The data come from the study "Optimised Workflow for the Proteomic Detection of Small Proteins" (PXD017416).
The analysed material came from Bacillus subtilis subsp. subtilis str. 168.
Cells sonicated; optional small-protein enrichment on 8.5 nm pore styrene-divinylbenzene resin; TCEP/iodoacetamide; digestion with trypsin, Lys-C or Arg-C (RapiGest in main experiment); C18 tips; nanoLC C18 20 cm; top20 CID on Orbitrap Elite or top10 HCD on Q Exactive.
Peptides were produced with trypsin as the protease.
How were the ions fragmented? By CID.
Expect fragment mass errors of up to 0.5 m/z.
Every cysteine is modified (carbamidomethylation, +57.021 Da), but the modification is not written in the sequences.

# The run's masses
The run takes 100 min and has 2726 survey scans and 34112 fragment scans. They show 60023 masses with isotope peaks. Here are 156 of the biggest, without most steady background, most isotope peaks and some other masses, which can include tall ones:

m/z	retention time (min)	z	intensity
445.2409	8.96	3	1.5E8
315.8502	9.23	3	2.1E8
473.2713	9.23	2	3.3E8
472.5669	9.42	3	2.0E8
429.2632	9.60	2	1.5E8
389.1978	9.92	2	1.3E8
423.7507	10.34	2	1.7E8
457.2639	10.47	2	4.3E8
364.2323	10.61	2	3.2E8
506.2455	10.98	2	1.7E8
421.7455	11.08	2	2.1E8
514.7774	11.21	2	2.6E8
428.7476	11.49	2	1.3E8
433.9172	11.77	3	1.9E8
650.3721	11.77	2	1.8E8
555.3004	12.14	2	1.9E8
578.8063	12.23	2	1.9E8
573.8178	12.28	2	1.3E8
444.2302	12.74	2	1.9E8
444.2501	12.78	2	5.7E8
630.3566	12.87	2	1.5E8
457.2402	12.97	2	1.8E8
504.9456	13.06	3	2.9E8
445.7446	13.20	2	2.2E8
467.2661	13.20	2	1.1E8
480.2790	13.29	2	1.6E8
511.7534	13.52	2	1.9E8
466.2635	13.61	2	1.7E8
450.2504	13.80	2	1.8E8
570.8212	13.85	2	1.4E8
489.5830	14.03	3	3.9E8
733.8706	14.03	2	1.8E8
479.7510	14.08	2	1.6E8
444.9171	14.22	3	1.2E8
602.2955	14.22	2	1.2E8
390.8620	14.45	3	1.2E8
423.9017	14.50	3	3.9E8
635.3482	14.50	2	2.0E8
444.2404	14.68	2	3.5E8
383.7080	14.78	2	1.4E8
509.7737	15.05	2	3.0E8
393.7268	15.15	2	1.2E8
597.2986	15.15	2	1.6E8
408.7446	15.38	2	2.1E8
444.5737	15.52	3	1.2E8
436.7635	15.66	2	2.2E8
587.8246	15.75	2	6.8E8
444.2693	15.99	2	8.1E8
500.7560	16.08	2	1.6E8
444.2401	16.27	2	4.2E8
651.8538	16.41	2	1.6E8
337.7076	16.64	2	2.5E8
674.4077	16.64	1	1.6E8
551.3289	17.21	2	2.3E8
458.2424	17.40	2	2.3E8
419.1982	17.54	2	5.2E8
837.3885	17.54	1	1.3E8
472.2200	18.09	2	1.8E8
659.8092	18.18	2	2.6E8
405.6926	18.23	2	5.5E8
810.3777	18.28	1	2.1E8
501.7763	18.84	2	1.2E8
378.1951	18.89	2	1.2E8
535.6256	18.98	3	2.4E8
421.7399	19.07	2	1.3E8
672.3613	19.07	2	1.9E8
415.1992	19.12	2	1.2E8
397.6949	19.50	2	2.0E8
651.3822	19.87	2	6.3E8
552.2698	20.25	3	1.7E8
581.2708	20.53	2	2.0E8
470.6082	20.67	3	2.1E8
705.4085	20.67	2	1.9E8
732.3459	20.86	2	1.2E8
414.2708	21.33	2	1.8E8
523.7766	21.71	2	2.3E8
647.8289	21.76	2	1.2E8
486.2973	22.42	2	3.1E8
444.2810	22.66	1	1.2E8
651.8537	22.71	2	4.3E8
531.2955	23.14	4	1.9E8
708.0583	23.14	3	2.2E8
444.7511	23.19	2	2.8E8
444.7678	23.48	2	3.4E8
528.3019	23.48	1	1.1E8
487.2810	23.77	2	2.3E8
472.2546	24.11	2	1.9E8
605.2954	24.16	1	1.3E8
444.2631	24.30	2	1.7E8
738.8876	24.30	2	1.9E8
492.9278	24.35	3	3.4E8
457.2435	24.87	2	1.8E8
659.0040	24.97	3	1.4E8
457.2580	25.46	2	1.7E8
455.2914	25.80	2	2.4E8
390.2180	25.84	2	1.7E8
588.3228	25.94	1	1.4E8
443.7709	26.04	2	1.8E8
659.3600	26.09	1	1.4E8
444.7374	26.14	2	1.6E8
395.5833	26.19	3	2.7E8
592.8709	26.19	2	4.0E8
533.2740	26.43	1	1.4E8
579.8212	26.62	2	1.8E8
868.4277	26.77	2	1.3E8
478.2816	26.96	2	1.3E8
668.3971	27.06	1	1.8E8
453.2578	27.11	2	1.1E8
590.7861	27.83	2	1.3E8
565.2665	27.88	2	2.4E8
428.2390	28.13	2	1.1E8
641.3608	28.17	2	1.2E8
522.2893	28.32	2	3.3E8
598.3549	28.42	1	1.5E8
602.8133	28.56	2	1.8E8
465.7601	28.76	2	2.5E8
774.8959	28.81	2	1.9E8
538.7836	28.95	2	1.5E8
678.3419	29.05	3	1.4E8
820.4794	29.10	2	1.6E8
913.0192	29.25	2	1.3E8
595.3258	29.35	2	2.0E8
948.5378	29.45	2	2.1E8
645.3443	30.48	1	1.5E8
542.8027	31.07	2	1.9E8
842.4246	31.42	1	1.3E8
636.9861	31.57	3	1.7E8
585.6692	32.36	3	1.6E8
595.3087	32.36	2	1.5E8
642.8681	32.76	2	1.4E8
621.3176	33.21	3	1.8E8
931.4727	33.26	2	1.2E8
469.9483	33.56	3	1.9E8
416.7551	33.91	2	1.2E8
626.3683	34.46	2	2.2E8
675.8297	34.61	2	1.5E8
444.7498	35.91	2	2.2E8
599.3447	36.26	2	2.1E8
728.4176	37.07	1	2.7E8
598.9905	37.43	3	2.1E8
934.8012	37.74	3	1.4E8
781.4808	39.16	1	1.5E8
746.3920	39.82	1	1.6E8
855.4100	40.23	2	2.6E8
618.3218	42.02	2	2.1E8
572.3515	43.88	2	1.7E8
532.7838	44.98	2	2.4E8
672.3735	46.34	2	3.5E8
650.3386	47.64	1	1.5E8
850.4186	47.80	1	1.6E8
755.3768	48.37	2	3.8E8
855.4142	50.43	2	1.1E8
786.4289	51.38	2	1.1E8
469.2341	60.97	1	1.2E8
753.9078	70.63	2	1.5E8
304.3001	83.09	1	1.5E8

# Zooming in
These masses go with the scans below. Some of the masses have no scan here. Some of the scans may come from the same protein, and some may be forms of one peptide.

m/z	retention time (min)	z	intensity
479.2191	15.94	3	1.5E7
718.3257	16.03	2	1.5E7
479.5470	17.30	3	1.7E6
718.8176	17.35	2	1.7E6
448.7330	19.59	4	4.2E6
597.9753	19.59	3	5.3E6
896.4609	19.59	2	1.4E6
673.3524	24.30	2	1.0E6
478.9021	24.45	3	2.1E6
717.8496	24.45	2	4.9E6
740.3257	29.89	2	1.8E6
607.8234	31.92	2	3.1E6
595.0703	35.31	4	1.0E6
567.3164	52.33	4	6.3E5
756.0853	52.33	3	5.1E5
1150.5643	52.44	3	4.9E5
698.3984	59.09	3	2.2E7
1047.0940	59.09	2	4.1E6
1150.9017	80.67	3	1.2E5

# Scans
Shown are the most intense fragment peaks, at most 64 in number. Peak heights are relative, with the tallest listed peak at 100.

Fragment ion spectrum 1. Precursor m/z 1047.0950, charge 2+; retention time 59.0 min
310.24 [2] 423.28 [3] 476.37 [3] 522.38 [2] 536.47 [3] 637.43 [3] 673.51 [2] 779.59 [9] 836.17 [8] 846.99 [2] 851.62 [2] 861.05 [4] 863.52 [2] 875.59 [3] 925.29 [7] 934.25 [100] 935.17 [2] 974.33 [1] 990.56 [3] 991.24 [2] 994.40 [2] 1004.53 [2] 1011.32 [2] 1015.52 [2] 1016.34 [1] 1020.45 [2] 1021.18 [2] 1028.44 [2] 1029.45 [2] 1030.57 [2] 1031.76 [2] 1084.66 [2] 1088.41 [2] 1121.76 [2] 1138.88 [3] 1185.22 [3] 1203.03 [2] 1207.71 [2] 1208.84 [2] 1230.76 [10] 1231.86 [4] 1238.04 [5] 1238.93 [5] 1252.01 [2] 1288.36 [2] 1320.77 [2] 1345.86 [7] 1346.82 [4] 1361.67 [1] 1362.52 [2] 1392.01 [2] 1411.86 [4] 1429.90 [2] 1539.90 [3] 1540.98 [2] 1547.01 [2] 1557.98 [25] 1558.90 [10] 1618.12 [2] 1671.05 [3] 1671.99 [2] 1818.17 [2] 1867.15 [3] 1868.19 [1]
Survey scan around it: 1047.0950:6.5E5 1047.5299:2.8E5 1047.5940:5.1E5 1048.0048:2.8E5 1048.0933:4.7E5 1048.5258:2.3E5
Fragment assignments: 476.37 y4, 875.59 y8, 1004.53 y9 +E, 1230.76 y11 +LI, 1345.86 y12 +D, 1557.98 y14 +PD, 779.59 y14²⁺, 1671.05 y15 +L, 836.17 y15²⁺, 1867.15 y17 +PV, 934.25 y17²⁺, 990.56 y18²⁺ +L, 423.28 b4, 536.47 b5 +L, 863.52 b8 +PDD, 1547.01 b14, 1618.12 b15 +A, 1818.17 b17 +SL, 1539.90 y14-H2O, 925.29 y17-H2O²⁺, 1231.86 y11 M+1, 1346.82 y12 M+1, 1540.98 y14-H2O M+1, 1558.90 y14 M+1, 1671.99 y15 M+1, 1868.19 y17 M+1
Best candidate: ILPVLPDDLIERATASLEK (confidence 0.99)
Protein: NADH dehydrogenase-like protein YjlD (yjlD, P80861)

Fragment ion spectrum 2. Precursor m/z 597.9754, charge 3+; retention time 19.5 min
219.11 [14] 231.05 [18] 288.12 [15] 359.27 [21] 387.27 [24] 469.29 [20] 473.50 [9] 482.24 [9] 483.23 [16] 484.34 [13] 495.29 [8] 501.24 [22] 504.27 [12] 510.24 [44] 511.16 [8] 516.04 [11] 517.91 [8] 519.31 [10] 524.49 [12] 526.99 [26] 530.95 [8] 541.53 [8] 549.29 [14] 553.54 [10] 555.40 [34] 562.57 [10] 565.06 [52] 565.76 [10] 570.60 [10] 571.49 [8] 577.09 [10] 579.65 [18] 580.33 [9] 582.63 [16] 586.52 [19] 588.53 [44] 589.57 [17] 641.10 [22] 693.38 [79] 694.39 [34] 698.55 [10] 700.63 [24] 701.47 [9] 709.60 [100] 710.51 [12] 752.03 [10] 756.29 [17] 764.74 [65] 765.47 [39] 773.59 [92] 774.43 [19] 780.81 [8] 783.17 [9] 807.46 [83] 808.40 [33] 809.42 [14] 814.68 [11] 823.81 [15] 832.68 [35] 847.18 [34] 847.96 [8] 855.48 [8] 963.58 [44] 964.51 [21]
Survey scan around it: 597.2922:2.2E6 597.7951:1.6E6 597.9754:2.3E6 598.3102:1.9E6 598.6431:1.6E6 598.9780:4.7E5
Fragment assignments: 469.29 y7²⁺, 526.99 y8²⁺ +D, 641.10 y10²⁺ +VE, 709.60 y11²⁺ +H, 473.50 y11³⁺, 773.59 y12²⁺ +Q, 847.18 y13²⁺ +F, 565.06 y13³⁺, 855.48 b7, 698.55 b11²⁺, 517.91 y8-H2O²⁺, 495.29 b4-NH3, 219.11 a2
Best candidate: VFQHVEDRVREYSK (confidence 0.99)
Protein: NADH dehydrogenase-like protein YjlD (yjlD, P80861)

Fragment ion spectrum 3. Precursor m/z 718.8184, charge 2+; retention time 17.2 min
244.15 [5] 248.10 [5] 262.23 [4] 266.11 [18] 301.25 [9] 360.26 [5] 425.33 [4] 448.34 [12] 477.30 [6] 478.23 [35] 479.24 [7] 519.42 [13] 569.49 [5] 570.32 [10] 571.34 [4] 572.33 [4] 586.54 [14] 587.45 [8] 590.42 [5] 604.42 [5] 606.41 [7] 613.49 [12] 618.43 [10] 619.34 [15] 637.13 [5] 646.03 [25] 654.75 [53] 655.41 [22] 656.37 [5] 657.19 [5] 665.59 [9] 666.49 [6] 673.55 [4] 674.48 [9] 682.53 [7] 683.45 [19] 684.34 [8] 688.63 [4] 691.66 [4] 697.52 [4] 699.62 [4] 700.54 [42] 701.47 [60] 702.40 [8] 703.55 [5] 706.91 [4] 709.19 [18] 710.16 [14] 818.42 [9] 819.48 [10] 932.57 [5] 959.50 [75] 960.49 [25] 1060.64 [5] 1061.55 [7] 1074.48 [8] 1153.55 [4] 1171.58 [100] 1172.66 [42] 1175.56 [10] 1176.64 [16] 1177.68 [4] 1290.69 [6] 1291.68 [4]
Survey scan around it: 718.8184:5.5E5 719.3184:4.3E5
Fragment assignments: 262.23 y2 +N[Deamidated]K, 619.34 y5 +IED, 959.50 y8 +PQD, 1074.48 y9 +D, 1171.58 y10 +P, 586.54 y10²⁺, 654.75 y11²⁺ +H, 683.45 y12²⁺ +G, 266.11 b3 +AGH, 478.23 b5 +PD, 818.42 b8 +PQD, 1060.64 b10 +IE, 1175.56 b11 +D, 244.15 y2-H2O, 360.26 y3-NH3, 1153.55 y10-H2O, 674.48 y12-H2O²⁺, 248.10 b3-H2O, 646.03 b12²⁺ or y11-H2O²⁺, 479.24 b5 M+1, 960.49 y8 M+1, 1172.66 y10 M+1
Best candidate: AGHPDPQDIEDN[Deamidated]K (confidence 0.90)
Protein: Uncharacterized protein YbyB (ybyB, O31441)

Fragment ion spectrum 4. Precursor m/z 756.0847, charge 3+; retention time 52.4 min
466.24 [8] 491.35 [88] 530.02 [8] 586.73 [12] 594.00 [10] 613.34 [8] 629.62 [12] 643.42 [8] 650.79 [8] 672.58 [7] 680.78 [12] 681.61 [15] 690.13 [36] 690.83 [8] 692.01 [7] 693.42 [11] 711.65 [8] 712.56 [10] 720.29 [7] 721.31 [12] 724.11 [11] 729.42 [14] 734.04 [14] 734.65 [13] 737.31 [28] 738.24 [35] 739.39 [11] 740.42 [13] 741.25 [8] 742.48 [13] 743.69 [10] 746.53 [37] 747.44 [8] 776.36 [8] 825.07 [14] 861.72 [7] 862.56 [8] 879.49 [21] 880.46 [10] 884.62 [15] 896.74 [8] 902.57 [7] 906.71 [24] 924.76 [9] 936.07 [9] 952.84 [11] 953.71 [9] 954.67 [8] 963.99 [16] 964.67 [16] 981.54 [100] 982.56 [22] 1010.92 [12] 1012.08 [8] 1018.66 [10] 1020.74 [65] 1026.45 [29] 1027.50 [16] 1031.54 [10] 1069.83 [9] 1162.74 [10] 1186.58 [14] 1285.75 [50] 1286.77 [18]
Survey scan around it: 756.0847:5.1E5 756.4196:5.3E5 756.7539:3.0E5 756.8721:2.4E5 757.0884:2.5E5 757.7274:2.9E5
Fragment assignments: 737.31 y6, 884.62 y7 +F, 981.54 y8 +P, 491.35 y8²⁺, 776.36 y13²⁺, 906.71 y15²⁺ +NF, 963.99 y16²⁺ +D, 1020.74 y17²⁺ +I, 530.02 b8²⁺, 1186.58 b10 +AG, 594.00 b10²⁺, 1285.75 b11 +V, 643.42 b11²⁺, 720.29 y6-NH3, 982.56 y8 M+1, 1286.77 b11 M+1
Best candidate: LLIDNFRWAGVPFYIRTGK (confidence 0.99)
Protein: Glucose-6-phosphate 1-dehydrogenase (zwf, P54547)

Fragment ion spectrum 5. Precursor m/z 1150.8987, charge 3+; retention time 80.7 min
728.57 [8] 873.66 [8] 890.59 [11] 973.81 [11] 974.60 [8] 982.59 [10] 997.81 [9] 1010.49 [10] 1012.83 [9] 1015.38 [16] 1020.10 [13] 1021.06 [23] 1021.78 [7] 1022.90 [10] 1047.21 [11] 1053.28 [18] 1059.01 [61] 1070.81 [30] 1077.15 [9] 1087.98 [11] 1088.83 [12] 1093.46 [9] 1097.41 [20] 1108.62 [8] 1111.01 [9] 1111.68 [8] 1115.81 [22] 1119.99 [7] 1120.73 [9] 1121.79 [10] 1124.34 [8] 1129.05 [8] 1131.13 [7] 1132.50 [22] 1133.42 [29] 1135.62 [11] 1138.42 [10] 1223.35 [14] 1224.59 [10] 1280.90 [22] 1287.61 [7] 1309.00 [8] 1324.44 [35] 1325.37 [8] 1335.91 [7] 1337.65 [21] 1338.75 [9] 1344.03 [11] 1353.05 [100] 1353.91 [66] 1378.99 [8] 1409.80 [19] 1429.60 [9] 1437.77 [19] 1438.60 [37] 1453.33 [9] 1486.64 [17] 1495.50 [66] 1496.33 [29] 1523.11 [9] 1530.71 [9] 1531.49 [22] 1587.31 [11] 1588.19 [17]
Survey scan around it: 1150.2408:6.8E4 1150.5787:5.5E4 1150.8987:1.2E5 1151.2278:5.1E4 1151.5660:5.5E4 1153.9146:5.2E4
Fragment assignments: 973.81 y16²⁺, 1022.90 y17²⁺ +V, 1059.01 y18²⁺ +A, 1223.35 y21²⁺ +TDI, 1280.90 y22²⁺ +D, 1324.44 y23²⁺ +S, 1353.05 y24²⁺ +G, 1437.77 y26²⁺ +GL, 1495.50 y27²⁺ +N[Deamidated], 1530.71 y28²⁺ +A, 1021.06 y28³⁺, 1587.31 y29²⁺ +L, 890.59 b9, 1053.28 b20²⁺, 1588.19 b29²⁺, 728.57 b7-H2O, 1108.62 b21-H2O²⁺, 1337.65 b25-H2O²⁺
Best candidate: YLLAN[Deamidated]GLGSDTDIAVQDDIEEEESLDIVRQK isolated at M+1 (confidence 0.45); or YLLANGLGSDTDIAVQ[Deamidated]DDIEEEESLDIVRQK isolated at M+1 (confidence 0.30); or YLLAN[Deamidated]GLGSDTDIAVQDDIEEEESLDIVRQ[Deamidated]K (confidence 0.05); or anything else (confidence 0.20)
Protein: Ribosome hibernation promotion factor (yvyD, P28368)

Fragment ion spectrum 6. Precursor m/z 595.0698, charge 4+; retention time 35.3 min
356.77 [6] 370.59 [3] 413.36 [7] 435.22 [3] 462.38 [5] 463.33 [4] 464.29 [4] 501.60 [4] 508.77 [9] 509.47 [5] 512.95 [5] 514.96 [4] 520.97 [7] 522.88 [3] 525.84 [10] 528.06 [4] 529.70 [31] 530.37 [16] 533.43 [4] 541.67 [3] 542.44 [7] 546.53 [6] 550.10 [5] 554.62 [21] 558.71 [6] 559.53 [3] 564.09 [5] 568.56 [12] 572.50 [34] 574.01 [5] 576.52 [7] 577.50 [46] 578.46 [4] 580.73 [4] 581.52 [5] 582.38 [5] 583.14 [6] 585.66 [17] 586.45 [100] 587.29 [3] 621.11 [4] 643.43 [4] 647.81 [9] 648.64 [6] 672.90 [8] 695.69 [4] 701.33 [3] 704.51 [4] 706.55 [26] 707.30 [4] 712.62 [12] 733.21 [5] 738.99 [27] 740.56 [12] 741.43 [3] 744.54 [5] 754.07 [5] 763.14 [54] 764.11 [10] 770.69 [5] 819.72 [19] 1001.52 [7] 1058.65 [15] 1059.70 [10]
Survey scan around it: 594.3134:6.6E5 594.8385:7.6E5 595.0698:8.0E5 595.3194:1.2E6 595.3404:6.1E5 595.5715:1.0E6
Fragment assignments: 462.38 y4, 522.88 y10²⁺, 647.81 y12²⁺ +LH, 712.62 y13²⁺ +E, 763.14 y14²⁺ +T, 819.72 y15²⁺ +I, 706.55 y19³⁺, 740.56 b6, 741.43 b6 M+1
Best candidate: YPTHQIITELHRLAAGNVSEK (confidence 0.99)
Protein: NADH dehydrogenase-like protein YjlD (yjlD, P80861)

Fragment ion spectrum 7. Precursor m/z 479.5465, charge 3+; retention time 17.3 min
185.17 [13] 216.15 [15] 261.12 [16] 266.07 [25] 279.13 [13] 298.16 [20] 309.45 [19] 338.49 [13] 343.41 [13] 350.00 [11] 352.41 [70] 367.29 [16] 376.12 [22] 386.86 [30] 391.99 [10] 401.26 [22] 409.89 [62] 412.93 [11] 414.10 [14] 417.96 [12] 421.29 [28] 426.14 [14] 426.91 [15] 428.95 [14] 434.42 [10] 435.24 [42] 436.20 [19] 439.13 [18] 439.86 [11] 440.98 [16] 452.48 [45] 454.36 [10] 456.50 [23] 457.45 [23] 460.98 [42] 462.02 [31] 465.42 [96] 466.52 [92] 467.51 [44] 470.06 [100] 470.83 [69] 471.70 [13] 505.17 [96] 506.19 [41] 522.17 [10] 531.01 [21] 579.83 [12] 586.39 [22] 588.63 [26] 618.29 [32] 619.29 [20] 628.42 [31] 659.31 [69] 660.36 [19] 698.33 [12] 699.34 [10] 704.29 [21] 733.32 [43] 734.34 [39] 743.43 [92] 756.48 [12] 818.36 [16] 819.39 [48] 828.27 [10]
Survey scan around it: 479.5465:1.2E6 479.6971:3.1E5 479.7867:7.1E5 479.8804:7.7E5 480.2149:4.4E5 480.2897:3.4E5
Fragment assignments: 261.12 y2 +NK, 376.12 y3 +D, 505.17 y4 +E, 618.29 y5 +I, 733.32 y6 +D, 367.29 y6²⁺, 586.39 y10²⁺, 266.07 b3 +AGH, 704.29 b7, 819.39 b8 +D, 588.63 b11²⁺ +IED, 279.13 b6-H2O²⁺, 401.26 b8-H2O²⁺, 579.83 b11-H2O²⁺, 506.19 y4 M+1
Best candidate: AGHPDPQ[Deamidated]DIEDNK (confidence 0.95)
Protein: Uncharacterized protein YbyB (ybyB, O31441)

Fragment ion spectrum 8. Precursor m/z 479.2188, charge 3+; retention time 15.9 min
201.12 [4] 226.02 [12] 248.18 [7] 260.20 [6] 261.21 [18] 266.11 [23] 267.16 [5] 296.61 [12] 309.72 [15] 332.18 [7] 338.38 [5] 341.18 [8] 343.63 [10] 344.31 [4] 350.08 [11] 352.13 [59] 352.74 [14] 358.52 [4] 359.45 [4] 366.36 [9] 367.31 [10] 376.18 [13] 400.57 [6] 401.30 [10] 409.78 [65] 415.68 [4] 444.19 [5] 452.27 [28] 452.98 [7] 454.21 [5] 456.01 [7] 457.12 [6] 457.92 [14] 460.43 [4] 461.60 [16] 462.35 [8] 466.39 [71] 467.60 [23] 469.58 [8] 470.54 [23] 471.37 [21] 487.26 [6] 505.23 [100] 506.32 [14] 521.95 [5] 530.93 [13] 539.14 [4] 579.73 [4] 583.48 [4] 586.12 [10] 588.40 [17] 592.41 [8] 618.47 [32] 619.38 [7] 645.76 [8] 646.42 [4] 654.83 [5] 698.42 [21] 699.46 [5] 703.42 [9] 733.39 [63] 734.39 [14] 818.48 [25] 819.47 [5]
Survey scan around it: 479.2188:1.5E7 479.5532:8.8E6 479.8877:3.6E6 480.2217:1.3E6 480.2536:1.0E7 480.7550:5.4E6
Against scan 7, this peptide measures about 0.98 Da lighter. Recurring here: that scan's b11²⁺, y2, y3, y4, y5, y6, y6²⁺ and y10²⁺.
Fragment assignments: 261.21 y2 +NK, 376.18 y3 +D, 505.23 y4 +E, 618.47 y5 +I, 309.72 y5²⁺, 733.39 y6 +D, 367.31 y6²⁺, 586.12 y10²⁺, 266.11 b3 +AGH, 703.42 b7, 352.13 b7²⁺, 818.48 b8 +D, 409.78 b8²⁺, 466.39 b9²⁺ +I, 530.93 b10²⁺ +E, 588.40 b11²⁺ +D, 487.26 y4-H2O, 248.18 b3-H2O, 506.32 y4 M+1, 619.38 y5 M+1, 734.39 y6 M+1, 819.47 b8 M+1
Best candidate: AGHPDPQDIEDNK (confidence 0.99)
Protein: Uncharacterized protein YbyB (ybyB, O31441)

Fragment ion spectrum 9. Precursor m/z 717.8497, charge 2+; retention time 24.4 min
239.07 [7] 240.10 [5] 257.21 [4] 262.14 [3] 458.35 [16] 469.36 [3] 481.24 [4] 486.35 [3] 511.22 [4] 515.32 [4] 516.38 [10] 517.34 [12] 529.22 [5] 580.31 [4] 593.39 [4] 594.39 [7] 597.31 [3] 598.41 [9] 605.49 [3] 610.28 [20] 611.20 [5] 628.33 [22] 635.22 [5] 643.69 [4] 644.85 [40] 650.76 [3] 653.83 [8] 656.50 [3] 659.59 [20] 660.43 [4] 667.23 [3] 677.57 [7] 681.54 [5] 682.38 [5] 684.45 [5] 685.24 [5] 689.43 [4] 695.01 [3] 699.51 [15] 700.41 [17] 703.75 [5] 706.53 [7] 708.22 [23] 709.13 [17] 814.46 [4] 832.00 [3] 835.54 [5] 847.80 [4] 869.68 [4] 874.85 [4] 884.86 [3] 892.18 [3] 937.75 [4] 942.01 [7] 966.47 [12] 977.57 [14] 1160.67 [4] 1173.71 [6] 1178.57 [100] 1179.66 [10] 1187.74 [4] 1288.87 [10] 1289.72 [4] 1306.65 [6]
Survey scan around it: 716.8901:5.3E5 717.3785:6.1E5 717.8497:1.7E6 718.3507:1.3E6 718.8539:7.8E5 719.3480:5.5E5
Fragment assignments: 262.14 y2 +DK, 458.35 y4 +PV, 605.49 y5 +F, 706.53 y6 +T, 835.54 y7 +E, 966.47 y8 +M, 1178.57 y10 +PD, 1306.65 y11 +Q, 257.21 b2 +KQ, 469.36 b4 +PD, 977.57 b8, 1173.71 b10 +PV, 1288.87 b11 +D, 689.43 y6-NH3, 1160.67 y10-H2O, 644.85 b11²⁺ or y11-H2O²⁺, 1179.66 y10 M+1
Best candidate: KQPDMETFPVDK (confidence 0.99)
Protein: Uncharacterized protein YbyB (ybyB, O31441)

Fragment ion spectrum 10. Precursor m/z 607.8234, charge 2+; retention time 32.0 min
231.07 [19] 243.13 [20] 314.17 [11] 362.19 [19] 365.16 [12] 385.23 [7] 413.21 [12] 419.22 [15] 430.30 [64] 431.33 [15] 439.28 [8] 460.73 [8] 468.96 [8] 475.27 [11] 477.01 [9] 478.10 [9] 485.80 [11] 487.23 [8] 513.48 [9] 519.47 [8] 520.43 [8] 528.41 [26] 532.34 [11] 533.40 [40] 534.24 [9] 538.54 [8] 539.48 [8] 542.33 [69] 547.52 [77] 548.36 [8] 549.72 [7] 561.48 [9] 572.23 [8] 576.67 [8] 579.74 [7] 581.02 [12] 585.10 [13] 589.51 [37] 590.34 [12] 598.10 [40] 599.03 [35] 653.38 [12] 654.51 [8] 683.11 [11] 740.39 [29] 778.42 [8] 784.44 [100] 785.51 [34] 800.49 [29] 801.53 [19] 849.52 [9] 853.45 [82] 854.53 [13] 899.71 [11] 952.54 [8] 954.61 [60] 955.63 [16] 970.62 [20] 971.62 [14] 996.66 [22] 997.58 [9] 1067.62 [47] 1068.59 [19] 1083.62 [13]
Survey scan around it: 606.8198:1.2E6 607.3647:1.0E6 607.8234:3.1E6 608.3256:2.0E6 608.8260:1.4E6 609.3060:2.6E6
Fragment assignments: 475.27 y4, 853.45 y7 +HQI, 954.61 y8 +T, 740.39 b6, 1083.62 b9 +ITE, 542.33 b9²⁺, 243.13 b2-H2O or y2-H2O, 362.19 b3 or y3, 854.53 y7 M+1, 955.63 y8 M+1
Best candidate: YPTHQIITEL (confidence 0.95)
Protein: NADH dehydrogenase-like protein YjlD (yjlD, P80861)

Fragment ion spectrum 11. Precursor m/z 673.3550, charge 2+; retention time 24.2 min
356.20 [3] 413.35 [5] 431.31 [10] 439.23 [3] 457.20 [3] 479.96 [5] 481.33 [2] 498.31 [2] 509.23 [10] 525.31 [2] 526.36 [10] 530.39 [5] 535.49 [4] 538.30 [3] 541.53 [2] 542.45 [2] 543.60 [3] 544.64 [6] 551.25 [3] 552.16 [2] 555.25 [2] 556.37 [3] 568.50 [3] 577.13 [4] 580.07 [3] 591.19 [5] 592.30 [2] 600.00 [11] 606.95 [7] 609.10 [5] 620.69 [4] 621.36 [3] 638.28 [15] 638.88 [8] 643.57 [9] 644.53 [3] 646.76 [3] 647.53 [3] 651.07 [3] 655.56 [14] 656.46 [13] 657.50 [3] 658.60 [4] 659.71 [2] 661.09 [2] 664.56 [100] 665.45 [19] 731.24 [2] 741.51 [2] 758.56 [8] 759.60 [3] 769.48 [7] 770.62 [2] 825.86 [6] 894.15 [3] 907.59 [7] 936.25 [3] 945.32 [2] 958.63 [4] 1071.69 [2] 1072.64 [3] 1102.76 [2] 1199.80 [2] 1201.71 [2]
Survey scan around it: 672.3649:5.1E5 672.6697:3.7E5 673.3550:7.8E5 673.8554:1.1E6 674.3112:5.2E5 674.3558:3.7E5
Fragment assignments: 431.31 y3 +RQK, 530.39 y4 +V, 643.57 y5 +I, 758.56 y6 +D, 958.63 y8 +SL, 1071.69 b9, 413.35 y3-H2O, 741.51 y6-NH3, 600.00 y10-H2O²⁺, 457.20 b4-H2O, 664.56 parent-H2O²⁺, 644.53 y5 M+1, 759.60 y6 M+1
Best candidate: EEESLDIVRQK (confidence 0.99)
Protein: Ribosome hibernation promotion factor (yvyD, P28368)

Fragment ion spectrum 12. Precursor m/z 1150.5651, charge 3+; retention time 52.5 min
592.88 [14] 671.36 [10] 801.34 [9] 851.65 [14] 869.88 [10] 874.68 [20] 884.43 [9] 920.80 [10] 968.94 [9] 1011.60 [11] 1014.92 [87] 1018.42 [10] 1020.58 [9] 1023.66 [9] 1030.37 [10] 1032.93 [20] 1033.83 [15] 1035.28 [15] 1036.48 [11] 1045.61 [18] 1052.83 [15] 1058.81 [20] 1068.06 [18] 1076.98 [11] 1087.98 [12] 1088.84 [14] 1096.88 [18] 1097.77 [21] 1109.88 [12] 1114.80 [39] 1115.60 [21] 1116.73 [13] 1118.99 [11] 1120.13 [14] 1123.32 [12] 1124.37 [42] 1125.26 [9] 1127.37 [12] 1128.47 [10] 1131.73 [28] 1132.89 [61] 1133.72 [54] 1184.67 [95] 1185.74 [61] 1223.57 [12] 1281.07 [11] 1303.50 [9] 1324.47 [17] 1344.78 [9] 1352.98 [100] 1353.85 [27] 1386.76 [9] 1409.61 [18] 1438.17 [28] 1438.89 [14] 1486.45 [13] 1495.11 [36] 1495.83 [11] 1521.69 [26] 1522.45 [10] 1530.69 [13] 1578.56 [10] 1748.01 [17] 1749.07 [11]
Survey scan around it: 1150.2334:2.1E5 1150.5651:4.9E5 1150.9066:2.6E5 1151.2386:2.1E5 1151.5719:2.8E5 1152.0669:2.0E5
Fragment assignments: 1023.66 y17²⁺, 1223.57 y21²⁺, 1352.98 y24²⁺ +GSD, 1409.61 y25²⁺ +L, 1438.17 y26²⁺ +G, 1495.11 y27²⁺ +N, 1530.69 y28²⁺ +A, 1748.01 b17, 874.68 b17²⁺, 1386.76 b14-H2O, 1058.81 y29³⁺ or y18²⁺, 1281.07 y22²⁺ or b24-H2O²⁺, 1749.07 b17 M+1
Best candidate: YLLANGLGSDTDIAVQ[Deamidated]DDIEEEESLDIVRQK (confidence 0.45); or YLLANGLGSDTDIAVQDDIEEEESLDIVRQ[Deamidated]K (confidence 0.15); or anything else (confidence 0.40)
The peaks do not settle the modification site.
Protein: Ribosome hibernation promotion factor (yvyD, P28368), if the peptide is right

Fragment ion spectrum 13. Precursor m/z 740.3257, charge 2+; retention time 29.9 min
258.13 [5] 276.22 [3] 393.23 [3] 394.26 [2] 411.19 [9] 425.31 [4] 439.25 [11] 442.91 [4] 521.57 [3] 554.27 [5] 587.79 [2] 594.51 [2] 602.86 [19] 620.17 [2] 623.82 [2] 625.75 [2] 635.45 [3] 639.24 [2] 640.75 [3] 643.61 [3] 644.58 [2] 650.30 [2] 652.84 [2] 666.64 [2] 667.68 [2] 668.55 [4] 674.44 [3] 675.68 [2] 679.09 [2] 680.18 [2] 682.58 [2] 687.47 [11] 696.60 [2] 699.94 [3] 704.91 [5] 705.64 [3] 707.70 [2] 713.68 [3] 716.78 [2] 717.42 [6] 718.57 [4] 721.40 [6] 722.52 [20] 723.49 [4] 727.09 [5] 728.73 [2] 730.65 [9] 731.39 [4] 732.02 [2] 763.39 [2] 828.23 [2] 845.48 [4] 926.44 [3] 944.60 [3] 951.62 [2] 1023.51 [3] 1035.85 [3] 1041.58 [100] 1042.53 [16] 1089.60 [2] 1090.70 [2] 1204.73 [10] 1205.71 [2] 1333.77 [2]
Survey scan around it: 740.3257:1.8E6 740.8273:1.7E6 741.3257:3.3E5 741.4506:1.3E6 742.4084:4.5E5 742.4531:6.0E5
Fragment assignments: 554.27 y4, 717.42 y5 +Y, 845.48 y6 +Q, 944.60 y7 +V, 1041.58 y8 +P, 1204.73 y9 +Y, 602.86 y9²⁺, 668.55 y10²⁺ +M, 439.25 b4, 635.45 b6 +PV, 763.39 b7 +Q, 1089.60 b9 +YY, 1023.51 y8-H2O, 411.19 a4, 731.39 parent-H2O²⁺, 1042.53 y8 M+1, 1090.70 b9 M+1, 1205.71 y9 M+1
Best candidate: GSMYPVQYYDEK (confidence 0.99)
Protein: Uncharacterized protein YbyB (ybyB, O31441)

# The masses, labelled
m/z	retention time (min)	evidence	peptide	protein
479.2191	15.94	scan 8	AGHPDPQDIEDNK	ybyB
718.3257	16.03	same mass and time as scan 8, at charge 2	AGHPDPQDIEDNK	ybyB
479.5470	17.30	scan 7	AGHPDPQ[Deamidated]DIEDNK	ybyB
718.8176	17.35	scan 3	AGHPDPQDIEDN[Deamidated]K	ybyB
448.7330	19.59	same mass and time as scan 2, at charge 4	VFQHVEDRVREYSK	yjlD
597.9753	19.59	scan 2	VFQHVEDRVREYSK	yjlD
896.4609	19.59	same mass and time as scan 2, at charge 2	VFQHVEDRVREYSK	yjlD
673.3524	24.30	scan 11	EEESLDIVRQK	yvyD
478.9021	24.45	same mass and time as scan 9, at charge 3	KQPDMETFPVDK	ybyB
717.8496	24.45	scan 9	KQPDMETFPVDK	ybyB
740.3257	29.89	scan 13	GSMYPVQYYDEK	ybyB
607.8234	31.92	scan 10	YPTHQIITEL	yjlD
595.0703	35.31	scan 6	YPTHQIITELHRLAAGNVSEK	yjlD
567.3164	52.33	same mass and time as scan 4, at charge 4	LLIDNFRWAGVPFYIRTGK	zwf
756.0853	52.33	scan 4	LLIDNFRWAGVPFYIRTGK	zwf
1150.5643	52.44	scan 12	YLLANGLGSDTDIAVQ[Deamidated]DDIEEEESLDIVRQK (only a guess)	yvyD, if the peptide is right
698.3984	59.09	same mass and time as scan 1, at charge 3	ILPVLPDDLIERATASLEK	yjlD
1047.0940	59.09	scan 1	ILPVLPDDLIERATASLEK	yjlD
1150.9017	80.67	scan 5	YLLAN[Deamidated]GLGSDTDIAVQDDIEEEESLDIVRQK isolated at M+1 (modification uncertain)	yvyD

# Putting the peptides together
- Scans 1, 2, 6 and 10: 4 peptides of NADH dehydrogenase-like protein YjlD (yjlD, P80861). These scans cover residues 38-58, 135-148 and 202-220 of its 392 residues.
- Scans 3, 7, 8, 9 and 13: 3 peptides of Uncharacterized protein YbyB (ybyB, O31441). These scans cover residues 44-68 and 73-84 of its 86 residues.
- Scans 5 and 11: 2 peptides of Ribosome hibernation promotion factor (yvyD, P28368). These scans cover residues 107-137 of its 189 residues. Scan 12 may belong here too.